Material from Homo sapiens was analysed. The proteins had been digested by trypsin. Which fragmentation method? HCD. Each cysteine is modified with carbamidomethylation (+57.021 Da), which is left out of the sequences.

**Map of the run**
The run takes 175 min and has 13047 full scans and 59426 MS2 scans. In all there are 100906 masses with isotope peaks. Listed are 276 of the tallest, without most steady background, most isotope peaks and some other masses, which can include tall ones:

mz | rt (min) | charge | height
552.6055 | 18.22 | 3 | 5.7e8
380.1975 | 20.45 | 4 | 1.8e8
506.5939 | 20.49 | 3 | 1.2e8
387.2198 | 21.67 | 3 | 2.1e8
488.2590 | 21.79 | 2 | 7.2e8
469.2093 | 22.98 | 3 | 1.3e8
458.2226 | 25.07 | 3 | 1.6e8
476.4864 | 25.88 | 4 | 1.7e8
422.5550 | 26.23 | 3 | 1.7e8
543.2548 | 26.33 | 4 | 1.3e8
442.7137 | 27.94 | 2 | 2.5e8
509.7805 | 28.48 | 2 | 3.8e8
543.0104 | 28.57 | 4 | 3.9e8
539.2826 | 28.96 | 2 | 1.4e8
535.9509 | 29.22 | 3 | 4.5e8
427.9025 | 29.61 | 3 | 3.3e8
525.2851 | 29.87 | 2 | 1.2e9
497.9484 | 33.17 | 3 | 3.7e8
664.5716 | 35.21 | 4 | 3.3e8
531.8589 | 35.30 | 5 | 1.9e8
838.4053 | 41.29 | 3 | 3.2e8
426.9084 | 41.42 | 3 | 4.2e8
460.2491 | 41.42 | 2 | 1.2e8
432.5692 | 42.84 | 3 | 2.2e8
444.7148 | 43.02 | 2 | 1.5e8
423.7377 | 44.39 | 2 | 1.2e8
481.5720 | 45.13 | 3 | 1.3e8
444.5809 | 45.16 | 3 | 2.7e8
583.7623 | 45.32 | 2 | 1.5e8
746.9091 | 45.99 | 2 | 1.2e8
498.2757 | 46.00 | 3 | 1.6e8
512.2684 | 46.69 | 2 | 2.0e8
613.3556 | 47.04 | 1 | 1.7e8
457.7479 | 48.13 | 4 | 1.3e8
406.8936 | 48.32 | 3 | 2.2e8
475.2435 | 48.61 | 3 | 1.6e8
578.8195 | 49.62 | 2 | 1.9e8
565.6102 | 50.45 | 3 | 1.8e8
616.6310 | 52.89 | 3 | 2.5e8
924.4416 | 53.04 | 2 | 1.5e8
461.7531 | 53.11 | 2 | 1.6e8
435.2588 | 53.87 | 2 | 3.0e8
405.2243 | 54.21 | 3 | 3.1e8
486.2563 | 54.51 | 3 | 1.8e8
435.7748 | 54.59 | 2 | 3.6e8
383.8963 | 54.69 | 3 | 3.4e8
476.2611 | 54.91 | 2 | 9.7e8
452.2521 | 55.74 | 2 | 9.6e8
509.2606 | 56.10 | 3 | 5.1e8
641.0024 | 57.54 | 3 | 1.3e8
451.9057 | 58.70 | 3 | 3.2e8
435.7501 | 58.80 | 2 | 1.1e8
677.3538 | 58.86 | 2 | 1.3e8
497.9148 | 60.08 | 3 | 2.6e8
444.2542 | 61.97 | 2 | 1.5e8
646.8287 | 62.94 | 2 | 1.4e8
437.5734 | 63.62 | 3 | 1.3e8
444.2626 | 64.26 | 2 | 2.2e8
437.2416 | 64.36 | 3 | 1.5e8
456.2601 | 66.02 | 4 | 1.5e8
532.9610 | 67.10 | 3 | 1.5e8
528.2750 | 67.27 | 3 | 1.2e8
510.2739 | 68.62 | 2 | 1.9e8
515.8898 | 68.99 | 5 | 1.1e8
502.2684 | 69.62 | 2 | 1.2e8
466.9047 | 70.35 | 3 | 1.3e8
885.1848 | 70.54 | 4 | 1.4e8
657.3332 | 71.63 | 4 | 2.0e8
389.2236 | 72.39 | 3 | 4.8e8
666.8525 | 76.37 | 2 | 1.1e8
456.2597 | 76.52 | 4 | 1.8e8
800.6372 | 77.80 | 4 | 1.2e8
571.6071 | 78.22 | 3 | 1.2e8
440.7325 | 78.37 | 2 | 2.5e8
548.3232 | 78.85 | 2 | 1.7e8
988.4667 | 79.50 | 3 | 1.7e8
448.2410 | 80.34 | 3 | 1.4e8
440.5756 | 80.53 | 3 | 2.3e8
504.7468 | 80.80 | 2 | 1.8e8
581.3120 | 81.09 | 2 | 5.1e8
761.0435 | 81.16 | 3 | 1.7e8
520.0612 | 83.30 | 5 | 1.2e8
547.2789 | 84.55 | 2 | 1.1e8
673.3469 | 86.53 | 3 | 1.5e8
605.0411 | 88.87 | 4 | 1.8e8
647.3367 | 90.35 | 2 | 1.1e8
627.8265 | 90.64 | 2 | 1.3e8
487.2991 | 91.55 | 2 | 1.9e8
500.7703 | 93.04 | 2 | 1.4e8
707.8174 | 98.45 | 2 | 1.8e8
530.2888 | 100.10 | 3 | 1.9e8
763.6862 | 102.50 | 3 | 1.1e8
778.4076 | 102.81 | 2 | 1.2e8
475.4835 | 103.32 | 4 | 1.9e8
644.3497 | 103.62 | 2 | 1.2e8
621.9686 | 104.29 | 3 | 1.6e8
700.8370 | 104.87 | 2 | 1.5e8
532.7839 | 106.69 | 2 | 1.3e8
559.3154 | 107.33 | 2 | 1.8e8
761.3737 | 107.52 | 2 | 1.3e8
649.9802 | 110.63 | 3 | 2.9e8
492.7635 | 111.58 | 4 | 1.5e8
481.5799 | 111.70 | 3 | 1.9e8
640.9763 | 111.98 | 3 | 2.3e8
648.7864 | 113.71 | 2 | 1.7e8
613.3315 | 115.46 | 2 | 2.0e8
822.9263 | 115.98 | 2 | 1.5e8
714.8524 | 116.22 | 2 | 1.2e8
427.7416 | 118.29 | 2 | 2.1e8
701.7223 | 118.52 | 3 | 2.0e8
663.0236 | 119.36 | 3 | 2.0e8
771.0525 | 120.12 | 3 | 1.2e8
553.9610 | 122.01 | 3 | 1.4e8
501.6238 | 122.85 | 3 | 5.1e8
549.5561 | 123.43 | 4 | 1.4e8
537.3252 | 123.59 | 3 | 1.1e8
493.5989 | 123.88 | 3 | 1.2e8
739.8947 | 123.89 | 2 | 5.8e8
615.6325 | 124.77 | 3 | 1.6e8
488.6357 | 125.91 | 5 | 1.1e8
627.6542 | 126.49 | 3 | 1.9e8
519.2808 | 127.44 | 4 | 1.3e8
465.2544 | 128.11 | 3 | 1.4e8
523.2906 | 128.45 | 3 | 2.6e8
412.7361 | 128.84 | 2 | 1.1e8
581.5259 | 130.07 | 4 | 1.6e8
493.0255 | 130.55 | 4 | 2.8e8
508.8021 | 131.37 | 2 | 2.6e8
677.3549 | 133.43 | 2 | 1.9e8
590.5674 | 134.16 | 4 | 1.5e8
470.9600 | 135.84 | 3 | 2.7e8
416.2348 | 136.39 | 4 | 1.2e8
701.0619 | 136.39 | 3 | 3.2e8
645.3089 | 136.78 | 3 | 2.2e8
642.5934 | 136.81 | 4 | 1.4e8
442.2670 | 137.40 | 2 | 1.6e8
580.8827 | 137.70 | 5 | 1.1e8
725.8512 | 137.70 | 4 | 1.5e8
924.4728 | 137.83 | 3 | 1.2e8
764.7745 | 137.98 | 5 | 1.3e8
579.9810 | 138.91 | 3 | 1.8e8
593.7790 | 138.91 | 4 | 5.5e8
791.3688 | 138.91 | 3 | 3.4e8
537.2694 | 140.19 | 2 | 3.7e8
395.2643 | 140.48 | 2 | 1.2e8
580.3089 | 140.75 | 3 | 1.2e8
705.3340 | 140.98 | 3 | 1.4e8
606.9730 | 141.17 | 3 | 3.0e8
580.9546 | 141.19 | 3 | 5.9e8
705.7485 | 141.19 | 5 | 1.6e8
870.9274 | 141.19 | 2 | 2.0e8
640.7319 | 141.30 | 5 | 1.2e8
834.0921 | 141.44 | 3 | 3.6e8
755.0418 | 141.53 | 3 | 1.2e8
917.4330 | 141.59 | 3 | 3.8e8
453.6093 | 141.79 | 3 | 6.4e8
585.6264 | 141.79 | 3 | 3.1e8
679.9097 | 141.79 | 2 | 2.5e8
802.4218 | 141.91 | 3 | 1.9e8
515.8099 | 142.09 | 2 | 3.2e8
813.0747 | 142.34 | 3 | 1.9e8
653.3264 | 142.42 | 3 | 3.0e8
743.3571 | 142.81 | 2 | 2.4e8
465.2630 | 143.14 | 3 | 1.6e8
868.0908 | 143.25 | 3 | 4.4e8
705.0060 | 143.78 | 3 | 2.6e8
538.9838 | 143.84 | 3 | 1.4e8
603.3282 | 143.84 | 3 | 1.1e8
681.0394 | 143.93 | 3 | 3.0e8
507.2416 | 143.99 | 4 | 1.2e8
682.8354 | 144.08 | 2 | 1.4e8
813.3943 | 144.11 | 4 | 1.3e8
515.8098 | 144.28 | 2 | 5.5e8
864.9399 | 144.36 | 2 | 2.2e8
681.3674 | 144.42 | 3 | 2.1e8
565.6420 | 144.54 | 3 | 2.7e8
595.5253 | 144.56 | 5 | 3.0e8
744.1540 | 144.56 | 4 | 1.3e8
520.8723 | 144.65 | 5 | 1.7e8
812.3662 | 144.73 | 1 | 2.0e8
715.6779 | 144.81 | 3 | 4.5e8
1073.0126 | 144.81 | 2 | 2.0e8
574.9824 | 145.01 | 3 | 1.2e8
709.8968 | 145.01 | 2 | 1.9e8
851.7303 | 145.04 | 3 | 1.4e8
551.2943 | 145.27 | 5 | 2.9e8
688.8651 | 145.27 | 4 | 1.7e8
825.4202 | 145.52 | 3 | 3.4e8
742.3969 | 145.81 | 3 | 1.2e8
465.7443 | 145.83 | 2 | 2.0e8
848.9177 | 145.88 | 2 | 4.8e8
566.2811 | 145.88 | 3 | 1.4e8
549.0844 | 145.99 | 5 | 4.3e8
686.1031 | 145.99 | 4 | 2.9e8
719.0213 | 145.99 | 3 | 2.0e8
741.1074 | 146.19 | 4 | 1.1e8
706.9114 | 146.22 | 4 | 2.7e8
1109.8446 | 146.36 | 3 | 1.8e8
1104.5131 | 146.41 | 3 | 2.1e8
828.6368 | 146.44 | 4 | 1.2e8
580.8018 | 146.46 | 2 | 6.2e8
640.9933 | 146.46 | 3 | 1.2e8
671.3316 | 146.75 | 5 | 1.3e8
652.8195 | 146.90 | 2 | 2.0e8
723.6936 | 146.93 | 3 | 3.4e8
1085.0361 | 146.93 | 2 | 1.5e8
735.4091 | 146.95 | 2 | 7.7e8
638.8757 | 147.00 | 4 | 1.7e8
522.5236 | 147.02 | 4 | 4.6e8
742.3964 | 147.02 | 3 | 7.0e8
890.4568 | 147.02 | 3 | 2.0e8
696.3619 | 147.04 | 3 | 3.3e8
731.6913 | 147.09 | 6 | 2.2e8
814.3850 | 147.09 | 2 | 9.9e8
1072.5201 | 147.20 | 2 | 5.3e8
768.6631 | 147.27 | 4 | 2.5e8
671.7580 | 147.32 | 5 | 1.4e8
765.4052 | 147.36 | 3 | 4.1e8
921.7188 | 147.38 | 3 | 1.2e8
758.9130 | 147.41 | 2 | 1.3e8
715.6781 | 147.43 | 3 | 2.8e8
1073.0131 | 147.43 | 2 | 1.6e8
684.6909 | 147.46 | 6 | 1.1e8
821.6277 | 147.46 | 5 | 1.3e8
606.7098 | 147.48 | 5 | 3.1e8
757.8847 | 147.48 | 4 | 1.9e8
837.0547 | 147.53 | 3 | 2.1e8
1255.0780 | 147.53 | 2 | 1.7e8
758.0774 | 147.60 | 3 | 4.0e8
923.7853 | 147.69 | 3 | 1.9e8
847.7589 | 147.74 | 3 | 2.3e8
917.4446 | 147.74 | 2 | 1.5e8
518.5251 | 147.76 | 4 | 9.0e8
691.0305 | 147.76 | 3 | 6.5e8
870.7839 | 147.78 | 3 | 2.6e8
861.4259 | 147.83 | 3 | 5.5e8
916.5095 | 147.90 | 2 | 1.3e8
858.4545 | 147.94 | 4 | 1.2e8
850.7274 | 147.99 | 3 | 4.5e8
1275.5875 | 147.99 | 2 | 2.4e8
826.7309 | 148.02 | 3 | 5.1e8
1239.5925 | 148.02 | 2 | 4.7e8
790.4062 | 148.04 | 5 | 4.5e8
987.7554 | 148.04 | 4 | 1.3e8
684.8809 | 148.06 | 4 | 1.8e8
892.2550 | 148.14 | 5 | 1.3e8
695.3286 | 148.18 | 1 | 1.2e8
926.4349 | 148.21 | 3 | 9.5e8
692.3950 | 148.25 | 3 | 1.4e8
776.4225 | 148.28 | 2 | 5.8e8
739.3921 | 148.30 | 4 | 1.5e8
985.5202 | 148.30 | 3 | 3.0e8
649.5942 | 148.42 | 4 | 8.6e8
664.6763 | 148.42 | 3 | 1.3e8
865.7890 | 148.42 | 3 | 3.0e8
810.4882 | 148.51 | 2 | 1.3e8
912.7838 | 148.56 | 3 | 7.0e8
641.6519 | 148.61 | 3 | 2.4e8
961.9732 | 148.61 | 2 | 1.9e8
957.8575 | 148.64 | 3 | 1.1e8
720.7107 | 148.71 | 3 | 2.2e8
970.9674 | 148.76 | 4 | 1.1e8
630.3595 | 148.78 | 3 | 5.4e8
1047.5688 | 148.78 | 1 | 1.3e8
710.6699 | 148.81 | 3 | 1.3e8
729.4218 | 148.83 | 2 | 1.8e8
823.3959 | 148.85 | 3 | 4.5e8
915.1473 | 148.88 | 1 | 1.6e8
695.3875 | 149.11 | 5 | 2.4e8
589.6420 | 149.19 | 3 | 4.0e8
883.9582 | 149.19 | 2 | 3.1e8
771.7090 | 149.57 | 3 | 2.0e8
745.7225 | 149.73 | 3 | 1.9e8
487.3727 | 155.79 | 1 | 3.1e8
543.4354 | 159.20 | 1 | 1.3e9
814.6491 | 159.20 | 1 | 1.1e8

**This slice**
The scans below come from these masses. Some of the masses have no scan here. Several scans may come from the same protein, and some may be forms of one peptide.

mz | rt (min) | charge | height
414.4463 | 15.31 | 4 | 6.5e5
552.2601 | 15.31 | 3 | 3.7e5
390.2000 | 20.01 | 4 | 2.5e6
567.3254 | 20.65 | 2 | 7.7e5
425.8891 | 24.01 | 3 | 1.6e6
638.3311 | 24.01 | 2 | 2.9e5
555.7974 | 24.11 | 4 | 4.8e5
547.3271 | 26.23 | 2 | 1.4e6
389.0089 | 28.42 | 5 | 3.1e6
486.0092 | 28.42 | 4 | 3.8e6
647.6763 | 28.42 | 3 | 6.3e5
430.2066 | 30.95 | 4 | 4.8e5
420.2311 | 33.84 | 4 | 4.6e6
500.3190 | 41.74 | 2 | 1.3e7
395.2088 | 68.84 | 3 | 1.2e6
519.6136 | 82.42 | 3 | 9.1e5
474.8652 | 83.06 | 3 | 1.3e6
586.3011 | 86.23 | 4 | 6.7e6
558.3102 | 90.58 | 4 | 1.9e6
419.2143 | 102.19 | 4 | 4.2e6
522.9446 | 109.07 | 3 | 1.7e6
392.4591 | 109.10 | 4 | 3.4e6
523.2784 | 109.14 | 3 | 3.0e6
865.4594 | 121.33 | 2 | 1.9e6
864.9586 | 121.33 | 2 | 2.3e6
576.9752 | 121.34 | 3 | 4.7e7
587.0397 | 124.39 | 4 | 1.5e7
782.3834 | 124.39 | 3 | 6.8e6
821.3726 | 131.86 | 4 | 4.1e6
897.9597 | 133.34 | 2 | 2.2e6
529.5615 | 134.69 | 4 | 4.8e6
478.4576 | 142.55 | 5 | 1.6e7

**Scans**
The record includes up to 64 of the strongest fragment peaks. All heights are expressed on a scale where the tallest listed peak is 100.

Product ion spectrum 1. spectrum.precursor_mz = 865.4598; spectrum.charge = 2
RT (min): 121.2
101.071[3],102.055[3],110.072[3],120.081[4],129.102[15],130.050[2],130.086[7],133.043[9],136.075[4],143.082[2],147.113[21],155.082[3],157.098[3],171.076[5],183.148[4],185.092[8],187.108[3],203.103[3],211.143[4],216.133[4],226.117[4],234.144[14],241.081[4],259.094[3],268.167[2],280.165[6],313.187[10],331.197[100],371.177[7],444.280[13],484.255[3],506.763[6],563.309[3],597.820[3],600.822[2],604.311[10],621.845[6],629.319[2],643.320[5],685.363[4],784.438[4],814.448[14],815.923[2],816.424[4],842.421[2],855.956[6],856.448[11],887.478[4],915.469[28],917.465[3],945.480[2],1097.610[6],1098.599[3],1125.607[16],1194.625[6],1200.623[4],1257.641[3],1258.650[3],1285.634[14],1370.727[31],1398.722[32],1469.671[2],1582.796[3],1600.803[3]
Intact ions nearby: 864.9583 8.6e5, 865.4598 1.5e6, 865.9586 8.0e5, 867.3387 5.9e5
Fragment ions: 147.11 (y1 +K); 234.14 (y2 +S); 331.20 (y3 +P); 444.28 (y4 +L); 604.31 (y5 +C); 814.45 (y7 +PI); 945.48 (y8 +M); 187.11 (b2 +VS); 685.36 (b6); 784.44 (b7 +V); 915.47 (b8 +M); 506.76 (b9^2+ +P); 1125.61 (b10 +I); 563.31 (b10^2+); 1285.63 (b11 +C); 643.32 (b11^2+); 1398.72 (b12 +L); 1582.80 (b14 +PS); 129.10 (y1-H2O); 130.09 (y1-NH3); 216.13 (y2-H2O); 313.19 (y3-H2O); 268.17 (b3-H2O); 887.48 (a8); 1097.61 (a10); 1257.64 (a11); 1370.73 (a12); 855.96 (precursor-H2O^2+); 856.45 (precursor-NH3^2+); 157.10 (internal-PS-CO); 183.15 (internal-PI-CO); 185.09 (internal-PS); 211.14 (internal-PI); 371.18 (internal-PIC); 484.26 (internal-PICL); 102.06 (immonium E); 133.04 (immonium C(cam)); 1258.65 (a11 iso1)
Proposed peptides: {"VSVNERVMPICLPSK at M+1": "very strong"}
Source protein: Haptoglobin (HP, P00738)

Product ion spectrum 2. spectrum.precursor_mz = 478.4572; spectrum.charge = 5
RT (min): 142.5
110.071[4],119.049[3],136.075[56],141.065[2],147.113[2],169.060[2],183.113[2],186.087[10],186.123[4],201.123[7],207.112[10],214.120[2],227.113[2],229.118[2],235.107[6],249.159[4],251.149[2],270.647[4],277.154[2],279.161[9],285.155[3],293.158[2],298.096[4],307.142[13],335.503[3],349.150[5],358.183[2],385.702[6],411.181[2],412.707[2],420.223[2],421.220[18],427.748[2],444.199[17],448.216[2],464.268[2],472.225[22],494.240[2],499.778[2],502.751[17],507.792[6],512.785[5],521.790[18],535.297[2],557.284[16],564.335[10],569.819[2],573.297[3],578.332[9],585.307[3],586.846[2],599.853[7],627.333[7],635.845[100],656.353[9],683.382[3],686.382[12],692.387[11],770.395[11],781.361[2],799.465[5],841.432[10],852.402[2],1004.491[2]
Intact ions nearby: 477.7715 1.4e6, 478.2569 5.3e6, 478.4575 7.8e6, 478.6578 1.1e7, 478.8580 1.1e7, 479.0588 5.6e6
Fragment ions: 147.11 (y1 +K); 307.14 (y2 +C); 444.20 (y3 +H); 557.28 (y4 +I); 656.35 (y5 +V); 770.40 (y6 +N); 385.70 (y6^2+); 841.43 (y7 +A); 421.22 (y7^2+); 1004.49 (y8 +Y); 502.75 (y8^2+); 335.50 (y8^3+); 358.18 (b3 +SRN); 472.23 (b4 +N); 585.31 (b5 +I); 293.16 (b5^2+); 427.75 (b7^2+ +LR); 521.79 (b9^2+ +TS); 578.33 (b10^2+ +L); 635.85 (b11^2+ +D); 692.39 (b12^2+ +L); 412.71 (y7-NH3^2+); 494.24 (y8-NH3^2+); 227.11 (b2-NH3); 512.79 (b9-H2O^2+); 569.82 (b10-NH3^2+); 627.33 (b11-NH3^2+); 683.38 (b12-H2O^2+); 183.11 (internal-SL-H2O); 186.09 (internal-AN); 201.12 (internal-SL); 207.11 (internal-YA-CO); 229.12 (internal-LD); 235.11 (internal-YA); 249.16 (internal-LY-CO); 251.15 (internal-IH); 277.15 (internal-LY); 285.16 (internal-ANV); 298.10 (internal-HC); 349.15 (internal-YAN); 411.18 (internal-IHC); 448.22 (internal-YANV); 110.07 (immonium H); 136.08 (immonium Y)
Proposed peptides: {"SRNNILRTSLDLYANVIHCK at M+1": "very strong"}
Source protein: Isocitrate dehydrogenase [NAD] subunit gamma, mitochondrial (IDH3G, P51553)

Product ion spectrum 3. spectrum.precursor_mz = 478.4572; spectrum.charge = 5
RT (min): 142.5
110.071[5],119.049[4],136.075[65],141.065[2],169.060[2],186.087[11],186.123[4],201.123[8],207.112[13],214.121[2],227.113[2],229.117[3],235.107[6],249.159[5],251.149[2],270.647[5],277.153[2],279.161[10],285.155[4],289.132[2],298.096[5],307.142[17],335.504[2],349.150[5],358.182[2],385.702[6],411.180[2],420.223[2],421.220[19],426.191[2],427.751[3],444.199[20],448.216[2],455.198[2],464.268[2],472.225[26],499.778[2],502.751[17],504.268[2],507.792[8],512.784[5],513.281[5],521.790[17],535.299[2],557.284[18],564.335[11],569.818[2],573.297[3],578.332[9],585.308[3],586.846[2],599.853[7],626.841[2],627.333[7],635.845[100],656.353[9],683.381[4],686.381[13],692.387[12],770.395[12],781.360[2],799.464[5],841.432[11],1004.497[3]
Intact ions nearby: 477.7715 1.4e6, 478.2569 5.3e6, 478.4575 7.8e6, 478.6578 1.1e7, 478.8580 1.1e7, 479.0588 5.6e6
Fragment ions: 307.14 (y2 +CK); 444.20 (y3 +H); 557.28 (y4 +I); 656.35 (y5 +V); 770.40 (y6 +N); 385.70 (y6^2+); 841.43 (y7 +A); 421.22 (y7^2+); 1004.50 (y8 +Y); 502.75 (y8^2+); 335.50 (y8^3+); 358.18 (b3 +SRN); 472.23 (b4 +N); 585.31 (b5 +I); 427.75 (b7^2+ +LR); 521.79 (b9^2+ +TS); 578.33 (b10^2+ +L); 635.85 (b11^2+ +D); 692.39 (b12^2+ +L); 289.13 (y2-H2O); 426.19 (y3-H2O); 227.11 (b2-NH3); 455.20 (b4-NH3); 512.78 (b9-H2O^2+); 513.28 (b9-NH3^2+); 569.82 (b10-NH3^2+); 626.84 (b11-H2O^2+); 627.33 (b11-NH3^2+); 683.38 (b12-H2O^2+); 186.09 (internal-AN); 201.12 (internal-SL); 207.11 (internal-YA-CO); 229.12 (internal-LD); 235.11 (internal-YA); 249.16 (internal-LY-CO); 251.15 (internal-IH); 277.15 (internal-LY); 285.16 (internal-ANV); 298.10 (internal-HC); 349.15 (internal-YAN); 411.18 (internal-IHC); 448.22 (internal-YANV); 110.07 (immonium H); 136.08 (immonium Y)
Proposed peptides: {"SRNNILRTSLDLYANVIHCK at M+1": "very strong"}
Source protein: Isocitrate dehydrogenase [NAD] subunit gamma, mitochondrial (IDH3G, P51553)

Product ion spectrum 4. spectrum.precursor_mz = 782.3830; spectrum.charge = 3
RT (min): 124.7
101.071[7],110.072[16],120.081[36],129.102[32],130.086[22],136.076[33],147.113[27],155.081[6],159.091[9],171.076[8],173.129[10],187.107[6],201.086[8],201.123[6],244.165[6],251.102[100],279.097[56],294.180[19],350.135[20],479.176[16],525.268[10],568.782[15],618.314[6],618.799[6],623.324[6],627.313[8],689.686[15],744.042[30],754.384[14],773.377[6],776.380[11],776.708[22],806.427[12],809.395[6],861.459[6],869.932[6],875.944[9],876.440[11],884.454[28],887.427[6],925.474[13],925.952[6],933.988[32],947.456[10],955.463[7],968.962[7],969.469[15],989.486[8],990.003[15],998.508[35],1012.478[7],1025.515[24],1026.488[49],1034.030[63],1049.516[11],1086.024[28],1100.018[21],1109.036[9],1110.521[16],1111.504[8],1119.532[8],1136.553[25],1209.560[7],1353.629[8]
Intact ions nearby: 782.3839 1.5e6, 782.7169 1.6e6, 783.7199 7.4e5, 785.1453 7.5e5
Fragment ions: 147.11 (y1 +K); 294.18 (y2 +F); 806.43 (y7); 1049.52 (y9 +GW); 525.27 (y9^2+); 1136.55 (y10 +S); 568.78 (y10^2+); 618.31 (y11^2+ +V); 884.45 (y16^2+); 933.99 (y17^2+ +V); 998.51 (y18^2+ +E); 1034.03 (y19^2+ +A); 689.69 (y19^3+); 744.04 (y20^3+ +Y); 279.10 (b2 +DY); 350.14 (b3 +A); 479.18 (b4 +E); 947.46 (b9); 1110.52 (b10 +Y); 1353.63 (b13 +VSG); 969.47 (b18^2+); 1026.49 (b19^2+ +N); 1100.02 (b20^2+ +F); 129.10 (y1-H2O); 130.09 (y1-NH3); 1119.53 (y10-NH3); 875.94 (y16-NH3^2+); 925.47 (y17-NH3^2+); 990.00 (y18-NH3^2+); 1025.52 (y19-NH3^2+); 251.10 (a2); 776.38 (precursor-H2O^3+); 776.71 (precursor-NH3^3+); 187.11 (internal-VS); 201.09 (internal-AE); 120.08 (immonium F); 136.08 (immonium Y); 159.09 (immonium W); 876.44 (y16-NH3^2+ iso1)
Proposed peptides: {"DYAEVGRVGYVSGWGRNANFK": "very strong"}
Source protein: Haptoglobin (HP, P00738)

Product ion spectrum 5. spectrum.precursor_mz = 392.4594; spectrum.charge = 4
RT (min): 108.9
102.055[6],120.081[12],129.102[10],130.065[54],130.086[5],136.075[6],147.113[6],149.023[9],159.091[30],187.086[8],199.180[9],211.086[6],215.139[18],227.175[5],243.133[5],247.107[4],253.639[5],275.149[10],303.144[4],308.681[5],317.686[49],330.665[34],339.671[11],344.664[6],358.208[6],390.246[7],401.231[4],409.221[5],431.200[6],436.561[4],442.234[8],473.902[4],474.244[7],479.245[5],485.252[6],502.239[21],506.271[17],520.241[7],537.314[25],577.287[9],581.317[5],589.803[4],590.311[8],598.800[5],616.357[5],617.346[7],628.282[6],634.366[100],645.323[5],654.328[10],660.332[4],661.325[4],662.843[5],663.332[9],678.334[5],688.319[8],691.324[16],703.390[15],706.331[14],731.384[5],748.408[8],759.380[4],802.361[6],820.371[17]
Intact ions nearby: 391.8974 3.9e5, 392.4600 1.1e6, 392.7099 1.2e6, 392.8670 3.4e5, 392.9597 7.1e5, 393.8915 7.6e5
Fragment ions: 147.11 (y1 +K); 390.25 (y3 +RS); 537.31 (y4 +F); 634.37 (y5 +P); 317.69 (y5^2+); 748.41 (y6 +N); 581.32 (y9^2+ +RAW); 662.84 (y10^2+ +Y); 442.23 (y10^3+); 485.25 (y11^3+ +E); 243.13 (b2 +IE); 474.24 (b11^3+); 129.10 (y1-H2O); 130.09 (y1-NH3); 616.36 (y5-H2O); 617.35 (y5-NH3); 308.68 (y5-H2O^2+); 731.38 (y6-NH3); 654.33 (y10-NH3^2+); 215.14 (a2); 401.23 (internal-PFR); 577.29 (internal-YRAW); 102.06 (immonium E); 120.08 (immonium F); 136.08 (immonium Y); 159.09 (immonium W)
Proposed peptides: {"IEYRAWNPFRSK": "very strong"}
Source protein: rRNA 2'-O-methyltransferase fibrillarin (FBL, P22087)

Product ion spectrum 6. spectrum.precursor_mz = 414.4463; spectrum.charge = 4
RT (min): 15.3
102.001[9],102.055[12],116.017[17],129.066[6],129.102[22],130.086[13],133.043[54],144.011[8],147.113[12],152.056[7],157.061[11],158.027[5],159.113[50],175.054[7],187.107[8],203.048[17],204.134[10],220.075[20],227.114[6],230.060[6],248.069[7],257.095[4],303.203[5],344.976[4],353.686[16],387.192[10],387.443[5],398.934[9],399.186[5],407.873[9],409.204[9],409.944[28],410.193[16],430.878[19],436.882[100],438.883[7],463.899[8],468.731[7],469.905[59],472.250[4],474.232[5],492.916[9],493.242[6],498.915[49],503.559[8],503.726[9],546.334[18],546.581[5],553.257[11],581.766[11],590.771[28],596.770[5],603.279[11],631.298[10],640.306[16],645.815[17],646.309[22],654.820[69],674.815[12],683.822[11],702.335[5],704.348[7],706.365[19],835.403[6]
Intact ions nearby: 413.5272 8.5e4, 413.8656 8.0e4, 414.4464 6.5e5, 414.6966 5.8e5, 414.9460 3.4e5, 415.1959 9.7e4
Fragment ions: 147.11 (y1 +K); 204.13 (y2 +G); 303.20 (y3 +V); 546.33 (y5 +SR); 706.37 (y6 +C); 353.69 (y6^2+); 835.40 (y7 +E); 468.73 (y8^2+ +T); 407.87 (y10^3+ +RE); 654.82 (y11^2+ +S); 436.88 (y11^3+); 704.35 (y12^2+ +V); 469.91 (y12^3+); 498.92 (y13^3+ +S); 248.07 (b2 +CS); 503.56 (b13^3+); 129.10 (y1-H2O); 130.09 (y1-NH3); 187.11 (y2-NH3); 409.20 (y7-H2O^2+); 645.82 (y11-H2O^2+); 646.31 (y11-NH3^2+); 230.06 (b2-H2O); 133.04 (a1); 220.08 (a2); 409.94 (precursor-H2O^4+); 410.19 (precursor-NH3^4+); 472.25 (internal-VSRE); 474.23 (internal-SRET); 102.06 (immonium E)
Proposed peptides: {"CSVSRETECSRVGK": "very strong"}
Source protein: Histone-arginine methyltransferase CARM1 (CARM1, Q86X55)

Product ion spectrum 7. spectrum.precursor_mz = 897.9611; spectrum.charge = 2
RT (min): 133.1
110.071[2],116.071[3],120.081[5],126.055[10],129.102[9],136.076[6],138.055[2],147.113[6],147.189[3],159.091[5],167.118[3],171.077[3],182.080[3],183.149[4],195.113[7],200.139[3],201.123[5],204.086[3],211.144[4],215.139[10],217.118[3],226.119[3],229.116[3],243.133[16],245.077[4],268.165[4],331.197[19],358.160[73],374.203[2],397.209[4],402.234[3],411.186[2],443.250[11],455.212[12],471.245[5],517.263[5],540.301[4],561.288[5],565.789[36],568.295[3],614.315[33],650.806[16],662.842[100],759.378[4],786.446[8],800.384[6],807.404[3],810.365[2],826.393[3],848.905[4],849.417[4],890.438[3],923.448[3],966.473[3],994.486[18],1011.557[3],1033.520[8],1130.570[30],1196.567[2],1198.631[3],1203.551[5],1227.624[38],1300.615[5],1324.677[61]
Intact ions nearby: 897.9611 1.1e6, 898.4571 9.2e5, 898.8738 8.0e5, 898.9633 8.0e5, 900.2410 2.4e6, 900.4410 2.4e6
Fragment ions: 147.11 (y1 +K); 331.20 (y3 +PS); 402.23 (y4 +A); 1033.52 (y9); 517.26 (y9^2+); 1130.57 (y10 +P); 565.79 (y10^2+); 1227.62 (y11 +P); 614.32 (y11^2+); 1324.68 (y12 +P); 662.84 (y12^2+); 243.13 (b2 +LE); 358.16 (b3 +D); 471.25 (b4 +L); 568.30 (b5 +P); 129.10 (y1-H2O); 217.12 (y2-NH3); 215.14 (a2); 443.25 (a4); 540.30 (a5); 167.12 (internal-PP-CO); 183.15 (internal-LP-CO); 195.11 (internal-PP); 201.12 (internal-DL-CO); 211.14 (internal-LP); 229.12 (internal-DL); 245.08 (internal-ED); 455.21 (internal-EDLP); 136.08 (immonium Y)
Proposed peptides: {"LEDLPPPPEYELAPSK": "very strong"}
Source protein: G-rich sequence factor 1 (GRSF1, Q12849)

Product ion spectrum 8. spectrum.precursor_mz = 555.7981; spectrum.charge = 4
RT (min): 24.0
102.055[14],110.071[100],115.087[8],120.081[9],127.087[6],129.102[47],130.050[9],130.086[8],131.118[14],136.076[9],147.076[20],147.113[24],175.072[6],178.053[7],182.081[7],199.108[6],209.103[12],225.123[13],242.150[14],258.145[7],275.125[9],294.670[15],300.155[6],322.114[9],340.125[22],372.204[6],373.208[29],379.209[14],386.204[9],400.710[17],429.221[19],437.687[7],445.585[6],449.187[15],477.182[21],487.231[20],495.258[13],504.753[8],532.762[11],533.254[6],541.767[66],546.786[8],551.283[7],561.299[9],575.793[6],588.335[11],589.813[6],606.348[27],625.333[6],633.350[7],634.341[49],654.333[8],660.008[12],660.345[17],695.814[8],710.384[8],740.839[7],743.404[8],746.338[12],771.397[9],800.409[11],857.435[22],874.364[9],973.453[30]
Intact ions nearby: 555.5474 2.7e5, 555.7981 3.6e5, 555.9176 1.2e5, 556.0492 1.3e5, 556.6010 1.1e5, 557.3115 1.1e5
Fragment ions: 147.11 (y1 +K); 373.21 (y3 +PE); 588.34 (y5 +SK); 294.67 (y5^2+); 800.41 (y7 +PD); 400.71 (y7^2+); 857.44 (y8 +G); 429.22 (y8^2+); 660.01 (y18^3+); 495.26 (y18^4+); 242.15 (b2 +LQ); 379.21 (b3 +H); 575.79 (b10^2+); 625.33 (b11^2+ +V); 710.38 (b13^2+ +LG); 129.10 (y1-H2O); 130.09 (y1-NH3); 258.15 (y2-H2O); 225.12 (b2-NH3); 102.06 (immonium E); 110.07 (immonium H); 660.35 (y18^3+ iso1)
Proposed peptides: {"LQHAAEKDKEVLGPDSKPEK at M+1": "strong"}
Source protein: Adhesion G protein-coupled receptor B1 (ADGRB1, O14514)

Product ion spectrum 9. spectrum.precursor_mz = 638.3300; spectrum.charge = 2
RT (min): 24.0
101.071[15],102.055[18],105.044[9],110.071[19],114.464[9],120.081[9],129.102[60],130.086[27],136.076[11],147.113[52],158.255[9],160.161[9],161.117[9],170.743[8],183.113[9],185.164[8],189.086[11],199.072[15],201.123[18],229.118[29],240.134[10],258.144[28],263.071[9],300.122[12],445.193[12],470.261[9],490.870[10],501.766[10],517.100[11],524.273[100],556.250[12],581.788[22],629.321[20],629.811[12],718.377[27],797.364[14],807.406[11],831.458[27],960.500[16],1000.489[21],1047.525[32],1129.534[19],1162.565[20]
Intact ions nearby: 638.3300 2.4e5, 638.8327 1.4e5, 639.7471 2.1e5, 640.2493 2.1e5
Fragment ions: 147.11 (y1 +K); 718.38 (y6); 831.46 (y7 +L); 960.50 (y8 +E); 1047.53 (y9 +S); 524.27 (y9^2+); 1162.57 (y10 +D); 581.79 (y10^2+); 229.12 (b2 +LD); 445.19 (b4 +SE); 1000.49 (b9); 1129.53 (b10 +E); 129.10 (y1-H2O); 130.09 (y1-NH3); 258.14 (y2-H2O); 201.12 (a2); 629.32 (precursor-H2O^2+); 629.81 (precursor-NH3^2+); 101.07 (immonium Q); 102.06 (immonium E)
Proposed peptides: {"LDSELSRAQEK": "very strong"}
Source protein: Adhesion G protein-coupled receptor B1 (ADGRB1, O14514)

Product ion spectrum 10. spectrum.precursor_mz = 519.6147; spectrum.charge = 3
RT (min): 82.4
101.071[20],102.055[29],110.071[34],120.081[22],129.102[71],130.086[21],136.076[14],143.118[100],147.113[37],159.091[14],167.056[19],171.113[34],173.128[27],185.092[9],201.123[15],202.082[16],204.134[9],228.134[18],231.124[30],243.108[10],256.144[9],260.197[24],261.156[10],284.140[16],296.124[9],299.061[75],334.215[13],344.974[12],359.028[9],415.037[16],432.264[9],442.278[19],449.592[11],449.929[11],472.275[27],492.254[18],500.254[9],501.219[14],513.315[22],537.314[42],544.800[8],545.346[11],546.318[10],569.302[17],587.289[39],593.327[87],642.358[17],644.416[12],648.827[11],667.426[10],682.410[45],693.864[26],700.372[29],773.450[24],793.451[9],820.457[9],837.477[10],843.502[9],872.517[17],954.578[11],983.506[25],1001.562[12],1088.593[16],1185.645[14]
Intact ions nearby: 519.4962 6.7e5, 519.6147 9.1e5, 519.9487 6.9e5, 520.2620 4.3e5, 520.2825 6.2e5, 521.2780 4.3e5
Fragment ions: 147.11 (y1 +K); 773.45 (y6); 872.52 (y7 +V); 1001.56 (y8 +E); 1088.59 (y9 +S); 544.80 (y9^2+); 1185.65 (y10 +P); 593.33 (y10^2+); 693.86 (y12^2+ +SN); 171.11 (b2 +GL); 129.10 (y1-H2O); 130.09 (y1-NH3); 143.12 (a2); 102.06 (immonium E)
Proposed peptides: {"GLSNPSEVEVLREK": "very strong"}
Source protein: Retinoic acid receptor RXR-beta (RXRB, P28702)

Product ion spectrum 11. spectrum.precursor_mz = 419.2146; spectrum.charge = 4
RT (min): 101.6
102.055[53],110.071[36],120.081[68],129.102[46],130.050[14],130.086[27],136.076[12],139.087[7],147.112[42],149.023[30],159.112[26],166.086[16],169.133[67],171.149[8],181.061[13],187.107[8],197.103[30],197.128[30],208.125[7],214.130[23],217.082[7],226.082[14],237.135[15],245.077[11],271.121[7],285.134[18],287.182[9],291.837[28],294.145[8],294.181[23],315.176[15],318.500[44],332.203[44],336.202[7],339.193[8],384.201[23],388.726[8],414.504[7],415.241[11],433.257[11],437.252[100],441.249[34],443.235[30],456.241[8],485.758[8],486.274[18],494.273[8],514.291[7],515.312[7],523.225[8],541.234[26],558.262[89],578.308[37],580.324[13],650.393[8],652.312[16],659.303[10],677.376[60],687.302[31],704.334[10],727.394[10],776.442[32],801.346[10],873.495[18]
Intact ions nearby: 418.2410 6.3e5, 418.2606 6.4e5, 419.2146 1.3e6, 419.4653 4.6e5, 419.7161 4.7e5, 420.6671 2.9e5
Fragment ions: 147.11 (y1 +K); 485.76 (y9^2+); 578.31 (y11^2+ +NA); 704.33 (b7); 129.10 (y1-H2O); 130.09 (y1-NH3); 687.30 (b7-NH3)
Proposed peptides: {"TTQTSNAPDVNDAIVK": "weak"}
Source protein: Bridge-like lipid transfer protein family member 3B (BLTP3B, A0JNW5), if the peptide is right

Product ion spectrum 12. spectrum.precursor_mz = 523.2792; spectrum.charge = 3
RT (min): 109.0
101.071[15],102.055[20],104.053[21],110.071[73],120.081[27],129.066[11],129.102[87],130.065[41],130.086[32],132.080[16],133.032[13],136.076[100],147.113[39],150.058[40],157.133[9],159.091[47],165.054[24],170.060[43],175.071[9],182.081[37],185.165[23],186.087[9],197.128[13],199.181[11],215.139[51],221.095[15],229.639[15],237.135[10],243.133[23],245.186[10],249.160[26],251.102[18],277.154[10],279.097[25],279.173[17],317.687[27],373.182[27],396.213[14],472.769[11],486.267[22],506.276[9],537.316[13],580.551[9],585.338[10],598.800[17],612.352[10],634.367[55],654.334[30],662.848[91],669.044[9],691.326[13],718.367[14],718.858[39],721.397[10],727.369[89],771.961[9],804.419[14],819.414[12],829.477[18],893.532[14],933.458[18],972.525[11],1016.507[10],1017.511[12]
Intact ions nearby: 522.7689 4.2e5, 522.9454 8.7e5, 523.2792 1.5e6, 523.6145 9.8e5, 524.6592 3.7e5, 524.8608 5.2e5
Fragment ions: 147.11 (y1 +K); 537.32 (y4 +FRS); 634.37 (y5 +P); 317.69 (y5^2+); 662.85 (y10^2+); 727.37 (y11^2+ +E); 243.13 (b2 +IE); 819.41 (b6); 933.46 (b7 +N); 129.10 (y1-H2O); 130.09 (y1-NH3); 654.33 (y10-NH3^2+); 718.37 (y11-H2O^2+); 718.86 (y11-NH3^2+); 215.14 (a2); 102.06 (immonium E); 120.08 (immonium F); 136.08 (immonium Y); 159.09 (immonium W)
Proposed peptides: {"IEYRAWNPFRSK at M+1": "very strong"}
Source protein: rRNA 2'-O-methyltransferase fibrillarin (FBL, P22087)

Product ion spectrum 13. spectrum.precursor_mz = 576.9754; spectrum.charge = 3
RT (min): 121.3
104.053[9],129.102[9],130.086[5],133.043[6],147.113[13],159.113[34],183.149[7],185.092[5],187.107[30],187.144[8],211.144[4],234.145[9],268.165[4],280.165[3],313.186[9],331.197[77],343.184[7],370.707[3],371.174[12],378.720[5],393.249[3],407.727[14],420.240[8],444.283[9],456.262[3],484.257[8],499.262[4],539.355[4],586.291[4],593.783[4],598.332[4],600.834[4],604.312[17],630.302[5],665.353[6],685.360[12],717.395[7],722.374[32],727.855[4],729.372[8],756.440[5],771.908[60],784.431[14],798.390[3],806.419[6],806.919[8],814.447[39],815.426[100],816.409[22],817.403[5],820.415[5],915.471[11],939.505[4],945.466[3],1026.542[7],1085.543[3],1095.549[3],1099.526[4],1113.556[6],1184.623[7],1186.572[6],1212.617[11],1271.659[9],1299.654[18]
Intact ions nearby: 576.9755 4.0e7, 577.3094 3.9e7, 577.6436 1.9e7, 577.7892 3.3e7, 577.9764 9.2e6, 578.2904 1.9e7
Fragment ions: 147.11 (y1 +K); 234.15 (y2 +S); 331.20 (y3 +P); 444.28 (y4 +L); 604.31 (y5 +C); 717.40 (y6 +I); 814.45 (y7 +P); 407.73 (y7^2+); 600.83 (y10^2+ +RVM); 665.35 (y11^2+ +E); 722.37 (y12^2+ +N); 771.91 (y13^2+ +V); 815.43 (y14^2+ +S); 187.11 (b2 +VS); 685.36 (b6); 343.18 (b6^2+); 784.43 (b7 +V); 915.47 (b8 +M); 129.10 (y1-H2O); 130.09 (y1-NH3); 313.19 (y3-H2O); 1026.54 (y9-H2O); 806.42 (y14-H2O^2+); 806.92 (y14-NH3^2+); 268.17 (b3-H2O); 159.11 (a2); 756.44 (a7); 183.15 (internal-PI-CO); 185.09 (internal-PS); 211.14 (internal-PI); 371.17 (internal-PIC); 484.26 (internal-PICL); 499.26 (internal-VNER); 104.05 (immonium M); 133.04 (immonium C(cam))
Proposed peptides: {"VSVNERVMPICLPSK": "very strong"}
Source protein: Haptoglobin (HP, P00738)

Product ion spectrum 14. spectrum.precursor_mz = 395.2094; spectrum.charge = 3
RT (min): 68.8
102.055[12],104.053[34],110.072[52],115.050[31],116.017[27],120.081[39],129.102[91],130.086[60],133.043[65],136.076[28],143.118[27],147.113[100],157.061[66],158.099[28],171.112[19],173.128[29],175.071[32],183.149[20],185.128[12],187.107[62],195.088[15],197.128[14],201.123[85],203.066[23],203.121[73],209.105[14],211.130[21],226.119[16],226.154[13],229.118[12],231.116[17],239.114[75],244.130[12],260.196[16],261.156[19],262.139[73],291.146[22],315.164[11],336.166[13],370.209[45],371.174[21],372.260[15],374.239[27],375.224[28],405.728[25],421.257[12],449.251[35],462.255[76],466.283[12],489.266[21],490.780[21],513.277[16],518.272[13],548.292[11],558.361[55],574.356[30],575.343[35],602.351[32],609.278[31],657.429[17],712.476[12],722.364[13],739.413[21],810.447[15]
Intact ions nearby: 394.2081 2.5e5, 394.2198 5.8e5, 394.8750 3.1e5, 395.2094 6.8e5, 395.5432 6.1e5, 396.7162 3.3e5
Fragment ions: 147.11 (y1 +K); 262.14 (y2 +D); 375.22 (y3 +L); 462.26 (y4 +S); 575.34 (y5 +L); 239.11 (b2 +TH); 336.17 (b3 +P); 449.25 (b4 +I); 609.28 (b5 +C); 722.36 (b6 +L); 129.10 (y1-H2O); 130.09 (y1-NH3); 244.13 (y2-H2O); 421.26 (a4); 371.17 (internal-PIC); 110.07 (immonium H); 133.04 (immonium C(cam))
Proposed peptides: {"THPICLSLDK": "very strong"}
Source protein: Bridge-like lipid transfer protein family member 3B (BLTP3B, A0JNW5)

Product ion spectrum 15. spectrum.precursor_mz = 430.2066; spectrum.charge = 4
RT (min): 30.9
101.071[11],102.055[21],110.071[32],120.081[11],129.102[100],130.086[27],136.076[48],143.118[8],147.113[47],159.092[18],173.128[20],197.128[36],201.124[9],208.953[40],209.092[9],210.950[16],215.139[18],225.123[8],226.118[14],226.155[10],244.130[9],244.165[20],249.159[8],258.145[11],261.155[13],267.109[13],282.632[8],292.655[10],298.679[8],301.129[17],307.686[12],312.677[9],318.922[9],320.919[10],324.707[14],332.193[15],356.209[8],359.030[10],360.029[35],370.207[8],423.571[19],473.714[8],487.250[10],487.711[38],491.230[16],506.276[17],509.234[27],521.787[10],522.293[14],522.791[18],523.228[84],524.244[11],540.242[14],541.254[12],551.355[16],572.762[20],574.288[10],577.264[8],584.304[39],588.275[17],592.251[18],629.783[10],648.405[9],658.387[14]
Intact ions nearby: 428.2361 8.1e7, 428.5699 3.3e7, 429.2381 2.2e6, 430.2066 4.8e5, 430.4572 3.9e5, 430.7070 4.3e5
Fragment ions: 147.11 (y1 +K); 261.16 (y2 +N); 332.19 (y3 +A); 574.29 (y5 +NQ); 267.11 (b2 +HE); 487.71 (b7^2+); 523.23 (b8^2+ +A); 572.76 (b9^2+ +V); 629.78 (b10^2+ +N); 129.10 (y1-H2O); 130.09 (y1-NH3); 244.13 (y2-NH3); 101.07 (immonium Q); 102.06 (immonium E); 110.07 (immonium H); 120.08 (immonium F)
Proposed peptides: {"HEQM[Oxidation]FREAVNQANK": "very strong"}
Source protein: Glutamate receptor ionotropic, NMDA 1 (GRIN1, Q05586)

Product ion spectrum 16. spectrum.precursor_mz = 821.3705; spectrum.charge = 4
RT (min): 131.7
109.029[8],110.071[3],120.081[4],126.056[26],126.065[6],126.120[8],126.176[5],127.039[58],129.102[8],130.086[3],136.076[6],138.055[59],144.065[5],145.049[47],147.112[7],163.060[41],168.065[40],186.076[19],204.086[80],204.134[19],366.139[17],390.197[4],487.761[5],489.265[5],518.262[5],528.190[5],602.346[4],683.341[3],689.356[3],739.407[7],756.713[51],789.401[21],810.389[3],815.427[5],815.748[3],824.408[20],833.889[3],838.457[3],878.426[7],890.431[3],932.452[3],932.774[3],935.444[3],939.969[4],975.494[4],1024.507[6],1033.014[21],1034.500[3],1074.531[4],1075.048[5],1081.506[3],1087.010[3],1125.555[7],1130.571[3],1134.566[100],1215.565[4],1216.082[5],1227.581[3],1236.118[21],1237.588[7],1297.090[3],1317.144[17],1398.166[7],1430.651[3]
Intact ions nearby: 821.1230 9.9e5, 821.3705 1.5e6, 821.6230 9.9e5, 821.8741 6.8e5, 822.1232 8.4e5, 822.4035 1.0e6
Fragment ions: 147.11 (y1 +K); 204.13 (y2 +G); 390.20 (y4 +AD); 489.27 (y5 +V); 602.35 (y6 +L); 739.41 (y7 +H); 1130.57 (y10 +YEV); 1227.58 (b10); 129.10 (y1-H2O); 130.09 (y1-NH3); 932.45 (y16-NH3^2+); 1081.51 (b9-NH3); 138.06 (HexNAc fragment oxonium); 144.07 (HexNAc fragment oxonium); 168.07 (HexNAc-2H2O oxonium); 186.08 (HexNAc-H2O oxonium); 204.09 (HexNAc oxonium); 366.14 (HexHexNAc oxonium); 528.19 (Hex2HexNAc oxonium); 756.71 (Y1^3+); 824.41 (Y2^3+); 878.43 (Y3^3+); 1134.57 (Y1^2+); 1398.17 (Y4^2+); 110.07 (immonium H); 120.08 (immonium F); 136.08 (immonium Y)
Proposed peptides: {"LARTMN[Glycan:HexNAc2Hex5]FTYEVHLVADGK at M+1": "strong"}
Source protein: Glutamate receptor ionotropic, NMDA 1 (GRIN1, Q05586)

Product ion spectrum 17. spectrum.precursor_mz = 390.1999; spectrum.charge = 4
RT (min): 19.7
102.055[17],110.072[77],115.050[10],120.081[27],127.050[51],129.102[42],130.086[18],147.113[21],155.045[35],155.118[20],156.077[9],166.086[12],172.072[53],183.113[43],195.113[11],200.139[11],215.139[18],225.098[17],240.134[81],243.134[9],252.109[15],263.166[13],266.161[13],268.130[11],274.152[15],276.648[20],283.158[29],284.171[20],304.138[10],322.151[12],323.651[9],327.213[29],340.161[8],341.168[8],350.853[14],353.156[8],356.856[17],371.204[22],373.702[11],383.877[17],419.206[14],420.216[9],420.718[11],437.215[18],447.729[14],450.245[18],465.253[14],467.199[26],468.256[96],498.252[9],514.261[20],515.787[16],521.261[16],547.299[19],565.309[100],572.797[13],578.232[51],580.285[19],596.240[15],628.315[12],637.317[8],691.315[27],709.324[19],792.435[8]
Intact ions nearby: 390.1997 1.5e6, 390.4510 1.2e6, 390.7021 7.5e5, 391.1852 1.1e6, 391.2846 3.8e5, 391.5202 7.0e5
Fragment ions: 147.11 (y1 +K); 284.17 (y2 +H); 371.20 (y3 +S); 468.26 (y4 +P); 565.31 (y5 +P); 283.16 (y5^2+); 792.44 (y7 +NL); 465.25 (y8^2+ +H); 572.80 (y10^2+ +TN); 637.32 (y11^2+ +E); 172.07 (b2 +GN); 129.10 (y1-H2O); 130.09 (y1-NH3); 266.16 (y2-H2O); 450.25 (y4-H2O); 547.30 (y5-H2O); 274.15 (y5-H2O^2+); 628.32 (y11-H2O^2+); 155.05 (b2-NH3); 268.13 (b3-NH3); 195.11 (internal-PP); 215.14 (internal-IE-CO); 225.10 (internal-SH); 243.13 (internal-IE); 252.11 (internal-NH); 304.14 (internal-PSH-H2O); 322.15 (internal-PSH); 353.16 (internal-TNH); 419.21 (internal-PPSH); 467.20 (internal-TNHN); 102.06 (immonium E); 110.07 (immonium H)
Proposed peptides: {"GNIETNHNLPPSHK": "very strong"}
Source protein: Isocitrate dehydrogenase [NAD] subunit gamma, mitochondrial (IDH3G, P51553)

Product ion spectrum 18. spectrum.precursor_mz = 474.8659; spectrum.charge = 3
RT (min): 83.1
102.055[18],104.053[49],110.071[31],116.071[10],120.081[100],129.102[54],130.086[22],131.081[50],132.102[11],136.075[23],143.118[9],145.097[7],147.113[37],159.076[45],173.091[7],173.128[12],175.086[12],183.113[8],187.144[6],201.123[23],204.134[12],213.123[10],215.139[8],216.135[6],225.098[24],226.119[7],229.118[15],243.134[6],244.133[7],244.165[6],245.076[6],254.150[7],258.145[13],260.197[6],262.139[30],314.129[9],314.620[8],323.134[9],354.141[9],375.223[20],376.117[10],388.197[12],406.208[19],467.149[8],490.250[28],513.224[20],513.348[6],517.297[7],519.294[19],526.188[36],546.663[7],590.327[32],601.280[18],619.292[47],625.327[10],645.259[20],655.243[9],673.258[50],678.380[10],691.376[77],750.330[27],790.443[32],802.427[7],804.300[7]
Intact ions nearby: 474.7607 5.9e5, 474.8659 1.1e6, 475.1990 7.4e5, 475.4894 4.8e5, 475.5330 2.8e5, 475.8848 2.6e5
Fragment ions: 147.11 (y1 +K); 262.14 (y2 +D); 375.22 (y3 +L); 490.25 (y4 +D); 619.29 (y5 +E); 750.33 (y6 +M); 225.10 (b2 +SH); 354.14 (b3 +E); 526.19 (b5 +N[Deamidated]G); 673.26 (b6 +F); 804.30 (b7 +M); 129.10 (y1-H2O); 130.09 (y1-NH3); 601.28 (y5-H2O); 655.24 (b6-H2O); 645.26 (a6); 201.12 (internal-DL-CO); 229.12 (internal-DL); 245.08 (internal-EN[Deamidated]); 376.12 (internal-MED); 102.06 (immonium E); 104.05 (immonium M); 110.07 (immonium H); 120.08 (immonium F)
Proposed peptides: {"SHEN[Deamidated]GFMEDLDK": "strong"}
Source protein: Glutamate receptor ionotropic, NMDA 1 (GRIN1, Q05586)

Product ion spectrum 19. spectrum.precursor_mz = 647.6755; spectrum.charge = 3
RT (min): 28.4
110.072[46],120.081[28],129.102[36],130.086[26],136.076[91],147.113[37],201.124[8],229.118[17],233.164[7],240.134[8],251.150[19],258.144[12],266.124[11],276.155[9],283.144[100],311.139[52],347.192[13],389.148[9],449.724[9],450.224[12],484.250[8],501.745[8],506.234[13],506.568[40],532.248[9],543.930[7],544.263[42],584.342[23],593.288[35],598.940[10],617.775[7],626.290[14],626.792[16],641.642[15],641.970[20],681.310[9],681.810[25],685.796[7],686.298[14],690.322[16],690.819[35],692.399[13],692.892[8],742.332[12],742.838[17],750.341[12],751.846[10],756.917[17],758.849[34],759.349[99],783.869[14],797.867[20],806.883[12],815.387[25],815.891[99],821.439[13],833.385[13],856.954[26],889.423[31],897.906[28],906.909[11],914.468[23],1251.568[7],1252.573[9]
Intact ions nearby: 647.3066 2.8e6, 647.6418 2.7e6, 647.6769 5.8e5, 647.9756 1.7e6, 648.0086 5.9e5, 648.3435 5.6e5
Fragment ions: 147.11 (y1 +K); 276.16 (y2 +E); 692.40 (y13^2+); 756.92 (y14^2+ +E); 821.44 (y15^2+ +E); 856.95 (y16^2+ +A); 914.47 (y17^2+ +D); 229.12 (b2 +LD); 129.10 (y1-H2O); 130.09 (y1-NH3); 258.14 (y2-H2O); 201.12 (a2)
Proposed peptides: {"LDAEEVARGQGTGKPREK": "strong"}
Source protein: NADPH:adrenodoxin oxidoreductase, mitochondrial (FDXR, P22570)

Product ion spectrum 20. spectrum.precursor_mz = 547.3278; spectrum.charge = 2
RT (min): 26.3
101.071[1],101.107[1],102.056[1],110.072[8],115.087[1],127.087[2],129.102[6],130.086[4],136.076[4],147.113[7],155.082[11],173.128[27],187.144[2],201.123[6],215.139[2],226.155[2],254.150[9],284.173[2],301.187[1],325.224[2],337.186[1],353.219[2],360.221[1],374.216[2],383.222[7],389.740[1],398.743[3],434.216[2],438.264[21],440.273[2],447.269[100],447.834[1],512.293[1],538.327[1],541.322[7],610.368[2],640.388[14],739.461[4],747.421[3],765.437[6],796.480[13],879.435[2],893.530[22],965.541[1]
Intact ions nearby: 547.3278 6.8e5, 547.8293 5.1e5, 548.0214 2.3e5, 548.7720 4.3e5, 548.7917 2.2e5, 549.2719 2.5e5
Fragment ions: 147.11 (y1 +K); 284.17 (y2 +H); 440.27 (y3 +R); 541.32 (y4 +T); 640.39 (y5 +V); 739.46 (y6 +V); 796.48 (y7 +G); 398.74 (y7^2+); 893.53 (y8 +P); 447.27 (y8^2+); 201.12 (b2 +SL); 129.10 (y1-H2O); 130.09 (y1-NH3); 389.74 (y7-H2O^2+); 438.26 (y8-H2O^2+); 337.19 (b4-H2O); 173.13 (a2); 538.33 (precursor-H2O^2+); 127.09 (internal-PG-CO); 155.08 (internal-PG); 254.15 (internal-PGV); 353.22 (internal-PGVV); 610.37 (internal-PGVVTR); 101.11 (immonium K); 110.07 (immonium H)
Proposed peptides: {"SLPGVVTRHK": "very strong"}
Source protein: Isocitrate dehydrogenase [NAD] subunit gamma, mitochondrial (IDH3G, P51553)

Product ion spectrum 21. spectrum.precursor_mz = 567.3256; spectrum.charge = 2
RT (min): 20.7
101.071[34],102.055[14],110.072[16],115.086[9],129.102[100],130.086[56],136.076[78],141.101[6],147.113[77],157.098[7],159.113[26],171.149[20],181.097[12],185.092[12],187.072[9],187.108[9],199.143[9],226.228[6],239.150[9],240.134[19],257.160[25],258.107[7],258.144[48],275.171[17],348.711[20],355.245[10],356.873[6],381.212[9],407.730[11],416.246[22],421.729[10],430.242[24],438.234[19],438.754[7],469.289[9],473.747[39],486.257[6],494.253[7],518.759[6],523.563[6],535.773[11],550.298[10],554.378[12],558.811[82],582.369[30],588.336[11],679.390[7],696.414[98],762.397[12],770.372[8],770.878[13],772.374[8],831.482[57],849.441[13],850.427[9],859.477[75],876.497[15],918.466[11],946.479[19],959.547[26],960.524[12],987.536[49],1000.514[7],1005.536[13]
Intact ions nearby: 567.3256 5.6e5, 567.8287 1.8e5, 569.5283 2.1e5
Fragment ions: 147.11 (y1 +K); 275.17 (y2 +Q); 438.23 (y3 +Y); 199.14 (b2 +VV); 355.25 (b3 +R); 469.29 (b4 +N); 582.37 (b5 +L); 696.41 (b6 +N); 348.71 (b6^2+); 859.48 (b7 +Y); 430.24 (b7^2+); 987.54 (b8 +Q); 129.10 (y1-H2O); 130.09 (y1-NH3); 257.16 (y2-H2O); 258.14 (y2-NH3); 679.39 (b6-NH3); 421.73 (b7-NH3^2+); 171.15 (a2); 554.38 (a5); 831.48 (a7); 959.55 (a8); 558.81 (precursor-NH3^2+); 101.07 (immonium Q); 136.08 (immonium Y)
Proposed peptides: {"VVRNLNYQK": "very strong"}
Source protein: Methylcrotonoyl-CoA carboxylase beta chain, mitochondrial (MCCC2, Q9HCC0)

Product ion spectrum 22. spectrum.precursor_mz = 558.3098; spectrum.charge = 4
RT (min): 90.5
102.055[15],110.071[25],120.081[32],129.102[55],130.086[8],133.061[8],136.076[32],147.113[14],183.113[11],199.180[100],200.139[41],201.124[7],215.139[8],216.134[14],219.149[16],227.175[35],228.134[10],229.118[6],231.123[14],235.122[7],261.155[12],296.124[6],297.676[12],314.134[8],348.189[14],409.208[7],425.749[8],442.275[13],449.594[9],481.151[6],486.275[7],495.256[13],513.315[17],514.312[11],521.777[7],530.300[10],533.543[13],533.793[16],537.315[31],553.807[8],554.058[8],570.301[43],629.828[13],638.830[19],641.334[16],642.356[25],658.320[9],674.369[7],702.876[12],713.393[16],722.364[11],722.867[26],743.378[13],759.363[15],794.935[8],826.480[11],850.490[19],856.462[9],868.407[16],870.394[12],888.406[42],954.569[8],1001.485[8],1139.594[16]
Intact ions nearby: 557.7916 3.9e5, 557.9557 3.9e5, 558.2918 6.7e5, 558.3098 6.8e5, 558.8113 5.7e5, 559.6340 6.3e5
Fragment ions: nothing assigned
Proposed peptides: none found

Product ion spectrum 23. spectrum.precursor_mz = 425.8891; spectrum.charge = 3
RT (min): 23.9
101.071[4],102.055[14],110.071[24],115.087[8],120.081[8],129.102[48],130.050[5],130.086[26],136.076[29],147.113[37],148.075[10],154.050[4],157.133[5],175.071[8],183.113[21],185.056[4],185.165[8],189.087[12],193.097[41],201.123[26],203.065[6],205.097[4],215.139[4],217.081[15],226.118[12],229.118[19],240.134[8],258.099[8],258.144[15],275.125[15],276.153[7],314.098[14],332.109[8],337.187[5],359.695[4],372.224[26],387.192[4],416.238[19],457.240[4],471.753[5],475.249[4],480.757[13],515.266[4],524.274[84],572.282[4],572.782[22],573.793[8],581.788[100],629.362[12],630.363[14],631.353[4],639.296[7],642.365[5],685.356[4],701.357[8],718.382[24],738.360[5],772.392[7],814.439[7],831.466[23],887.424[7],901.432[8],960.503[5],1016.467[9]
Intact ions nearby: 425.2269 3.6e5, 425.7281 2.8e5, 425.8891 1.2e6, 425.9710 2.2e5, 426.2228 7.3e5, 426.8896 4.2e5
The same neutral mass as scan 9, at another charge and at about the same time. Shared peaks include that scan's b2, y1, y6, y7, y8, y9^2+ and y10^2+.
Fragment ions: 147.11 (y1 +K); 276.15 (y2 +E); 475.25 (y4 +AQ); 631.35 (y5 +R); 718.38 (y6 +S); 359.70 (y6^2+); 831.47 (y7 +L); 416.24 (y7^2+); 960.50 (y8 +E); 480.76 (y8^2+); 524.27 (y9^2+ +S); 581.79 (y10^2+ +D); 229.12 (b2 +LD); 129.10 (y1-H2O); 130.09 (y1-NH3); 258.14 (y2-H2O); 457.24 (y4-H2O); 701.36 (y6-NH3); 814.44 (y7-NH3); 471.75 (y8-H2O^2+); 515.27 (y9-H2O^2+); 572.78 (y10-H2O^2+); 201.12 (a2); 175.07 (internal-DS-CO); 185.06 (internal-DS-H2O); 189.09 (internal-SE-CO); 203.07 (internal-DS); 217.08 (internal-SE); 314.10 (internal-DSE-H2O); 332.11 (internal-DSE); 101.07 (immonium Q); 102.06 (immonium E)
Proposed peptides: {"LDSELSRAQEK": "very strong"}
Source protein: Adhesion G protein-coupled receptor B1 (ADGRB1, O14514)

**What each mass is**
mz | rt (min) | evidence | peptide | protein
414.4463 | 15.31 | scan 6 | CSVSRETECSRVGK | CARM1
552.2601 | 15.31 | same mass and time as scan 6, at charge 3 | CSVSRETECSRVGK | CARM1
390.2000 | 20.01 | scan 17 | GNIETNHNLPPSHK | IDH3G
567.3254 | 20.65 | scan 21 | VVRNLNYQK | MCCC2
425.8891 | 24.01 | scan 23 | LDSELSRAQEK | ADGRB1
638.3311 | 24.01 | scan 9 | LDSELSRAQEK | ADGRB1
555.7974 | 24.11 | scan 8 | LQHAAEKDKEVLGPDSKPEK at M+1 | ADGRB1
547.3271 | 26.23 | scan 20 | SLPGVVTRHK | IDH3G
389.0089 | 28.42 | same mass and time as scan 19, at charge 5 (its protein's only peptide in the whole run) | LDAEEVARGQGTGKPREK | FDXR (rests on one peptide)
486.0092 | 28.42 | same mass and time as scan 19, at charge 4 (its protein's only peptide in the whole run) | LDAEEVARGQGTGKPREK | FDXR (rests on one peptide)
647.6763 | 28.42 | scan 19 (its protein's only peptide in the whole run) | LDAEEVARGQGTGKPREK | FDXR (rests on one peptide)
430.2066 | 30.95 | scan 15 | HEQM[Oxidation]FREAVNQANK | GRIN1
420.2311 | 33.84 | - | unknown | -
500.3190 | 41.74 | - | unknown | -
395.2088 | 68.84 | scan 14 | THPICLSLDK | BLTP3B
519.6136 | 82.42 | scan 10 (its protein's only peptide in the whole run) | GLSNPSEVEVLREK | RXRB (rests on one peptide)
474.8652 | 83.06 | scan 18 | SHEN[Deamidated]GFMEDLDK | GRIN1
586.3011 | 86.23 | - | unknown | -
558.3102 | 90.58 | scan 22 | unknown | -
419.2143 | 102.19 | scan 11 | TTQTSNAPDVNDAIVK (uncertain) | BLTP3B, if the peptide is right
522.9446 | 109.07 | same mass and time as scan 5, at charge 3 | IEYRAWNPFRSK | FBL
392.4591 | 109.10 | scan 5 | IEYRAWNPFRSK | FBL
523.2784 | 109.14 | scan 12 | IEYRAWNPFRSK at M+1 | FBL
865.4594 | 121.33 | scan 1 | VSVNERVMPICLPSK at M+1 | HP
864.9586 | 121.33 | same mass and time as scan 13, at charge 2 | VSVNERVMPICLPSK | HP
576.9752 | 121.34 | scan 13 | VSVNERVMPICLPSK | HP
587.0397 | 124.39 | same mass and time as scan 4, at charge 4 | DYAEVGRVGYVSGWGRNANFK | HP
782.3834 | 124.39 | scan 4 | DYAEVGRVGYVSGWGRNANFK | HP
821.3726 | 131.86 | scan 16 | LARTMN[Glycan:HexNAc2Hex5]FTYEVHLVADGK at M+1 | GRIN1
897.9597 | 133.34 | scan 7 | LEDLPPPPEYELAPSK | GRSF1
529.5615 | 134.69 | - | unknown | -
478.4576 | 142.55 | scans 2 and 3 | SRNNILRTSLDLYANVIHCK at M+1 | IDH3G

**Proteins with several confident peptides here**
- Scans 1, 4 and 13: 2 peptides of Haptoglobin (HP, P00738). These scans cover residues 256-291 of its 406 residues.
- Scans 2, 3, 17 and 20: 3 peptides of Isocitrate dehydrogenase [NAD] subunit gamma, mitochondrial (IDH3G, P51553). These scans cover residues 116-159 of its 393 residues.
- Scans 8, 9 and 23: 2 peptides of Adhesion G protein-coupled receptor B1 (ADGRB1, O14514). These scans cover residues 1329-1339 and 1503-1522 of its 1584 residues.
- Scans 15, 16 and 18: 3 peptides of Glutamate receptor ionotropic, NMDA 1 (GRIN1, Q05586). These scans cover residues 38-51, 466-483 and 779-790 of its 938 residues.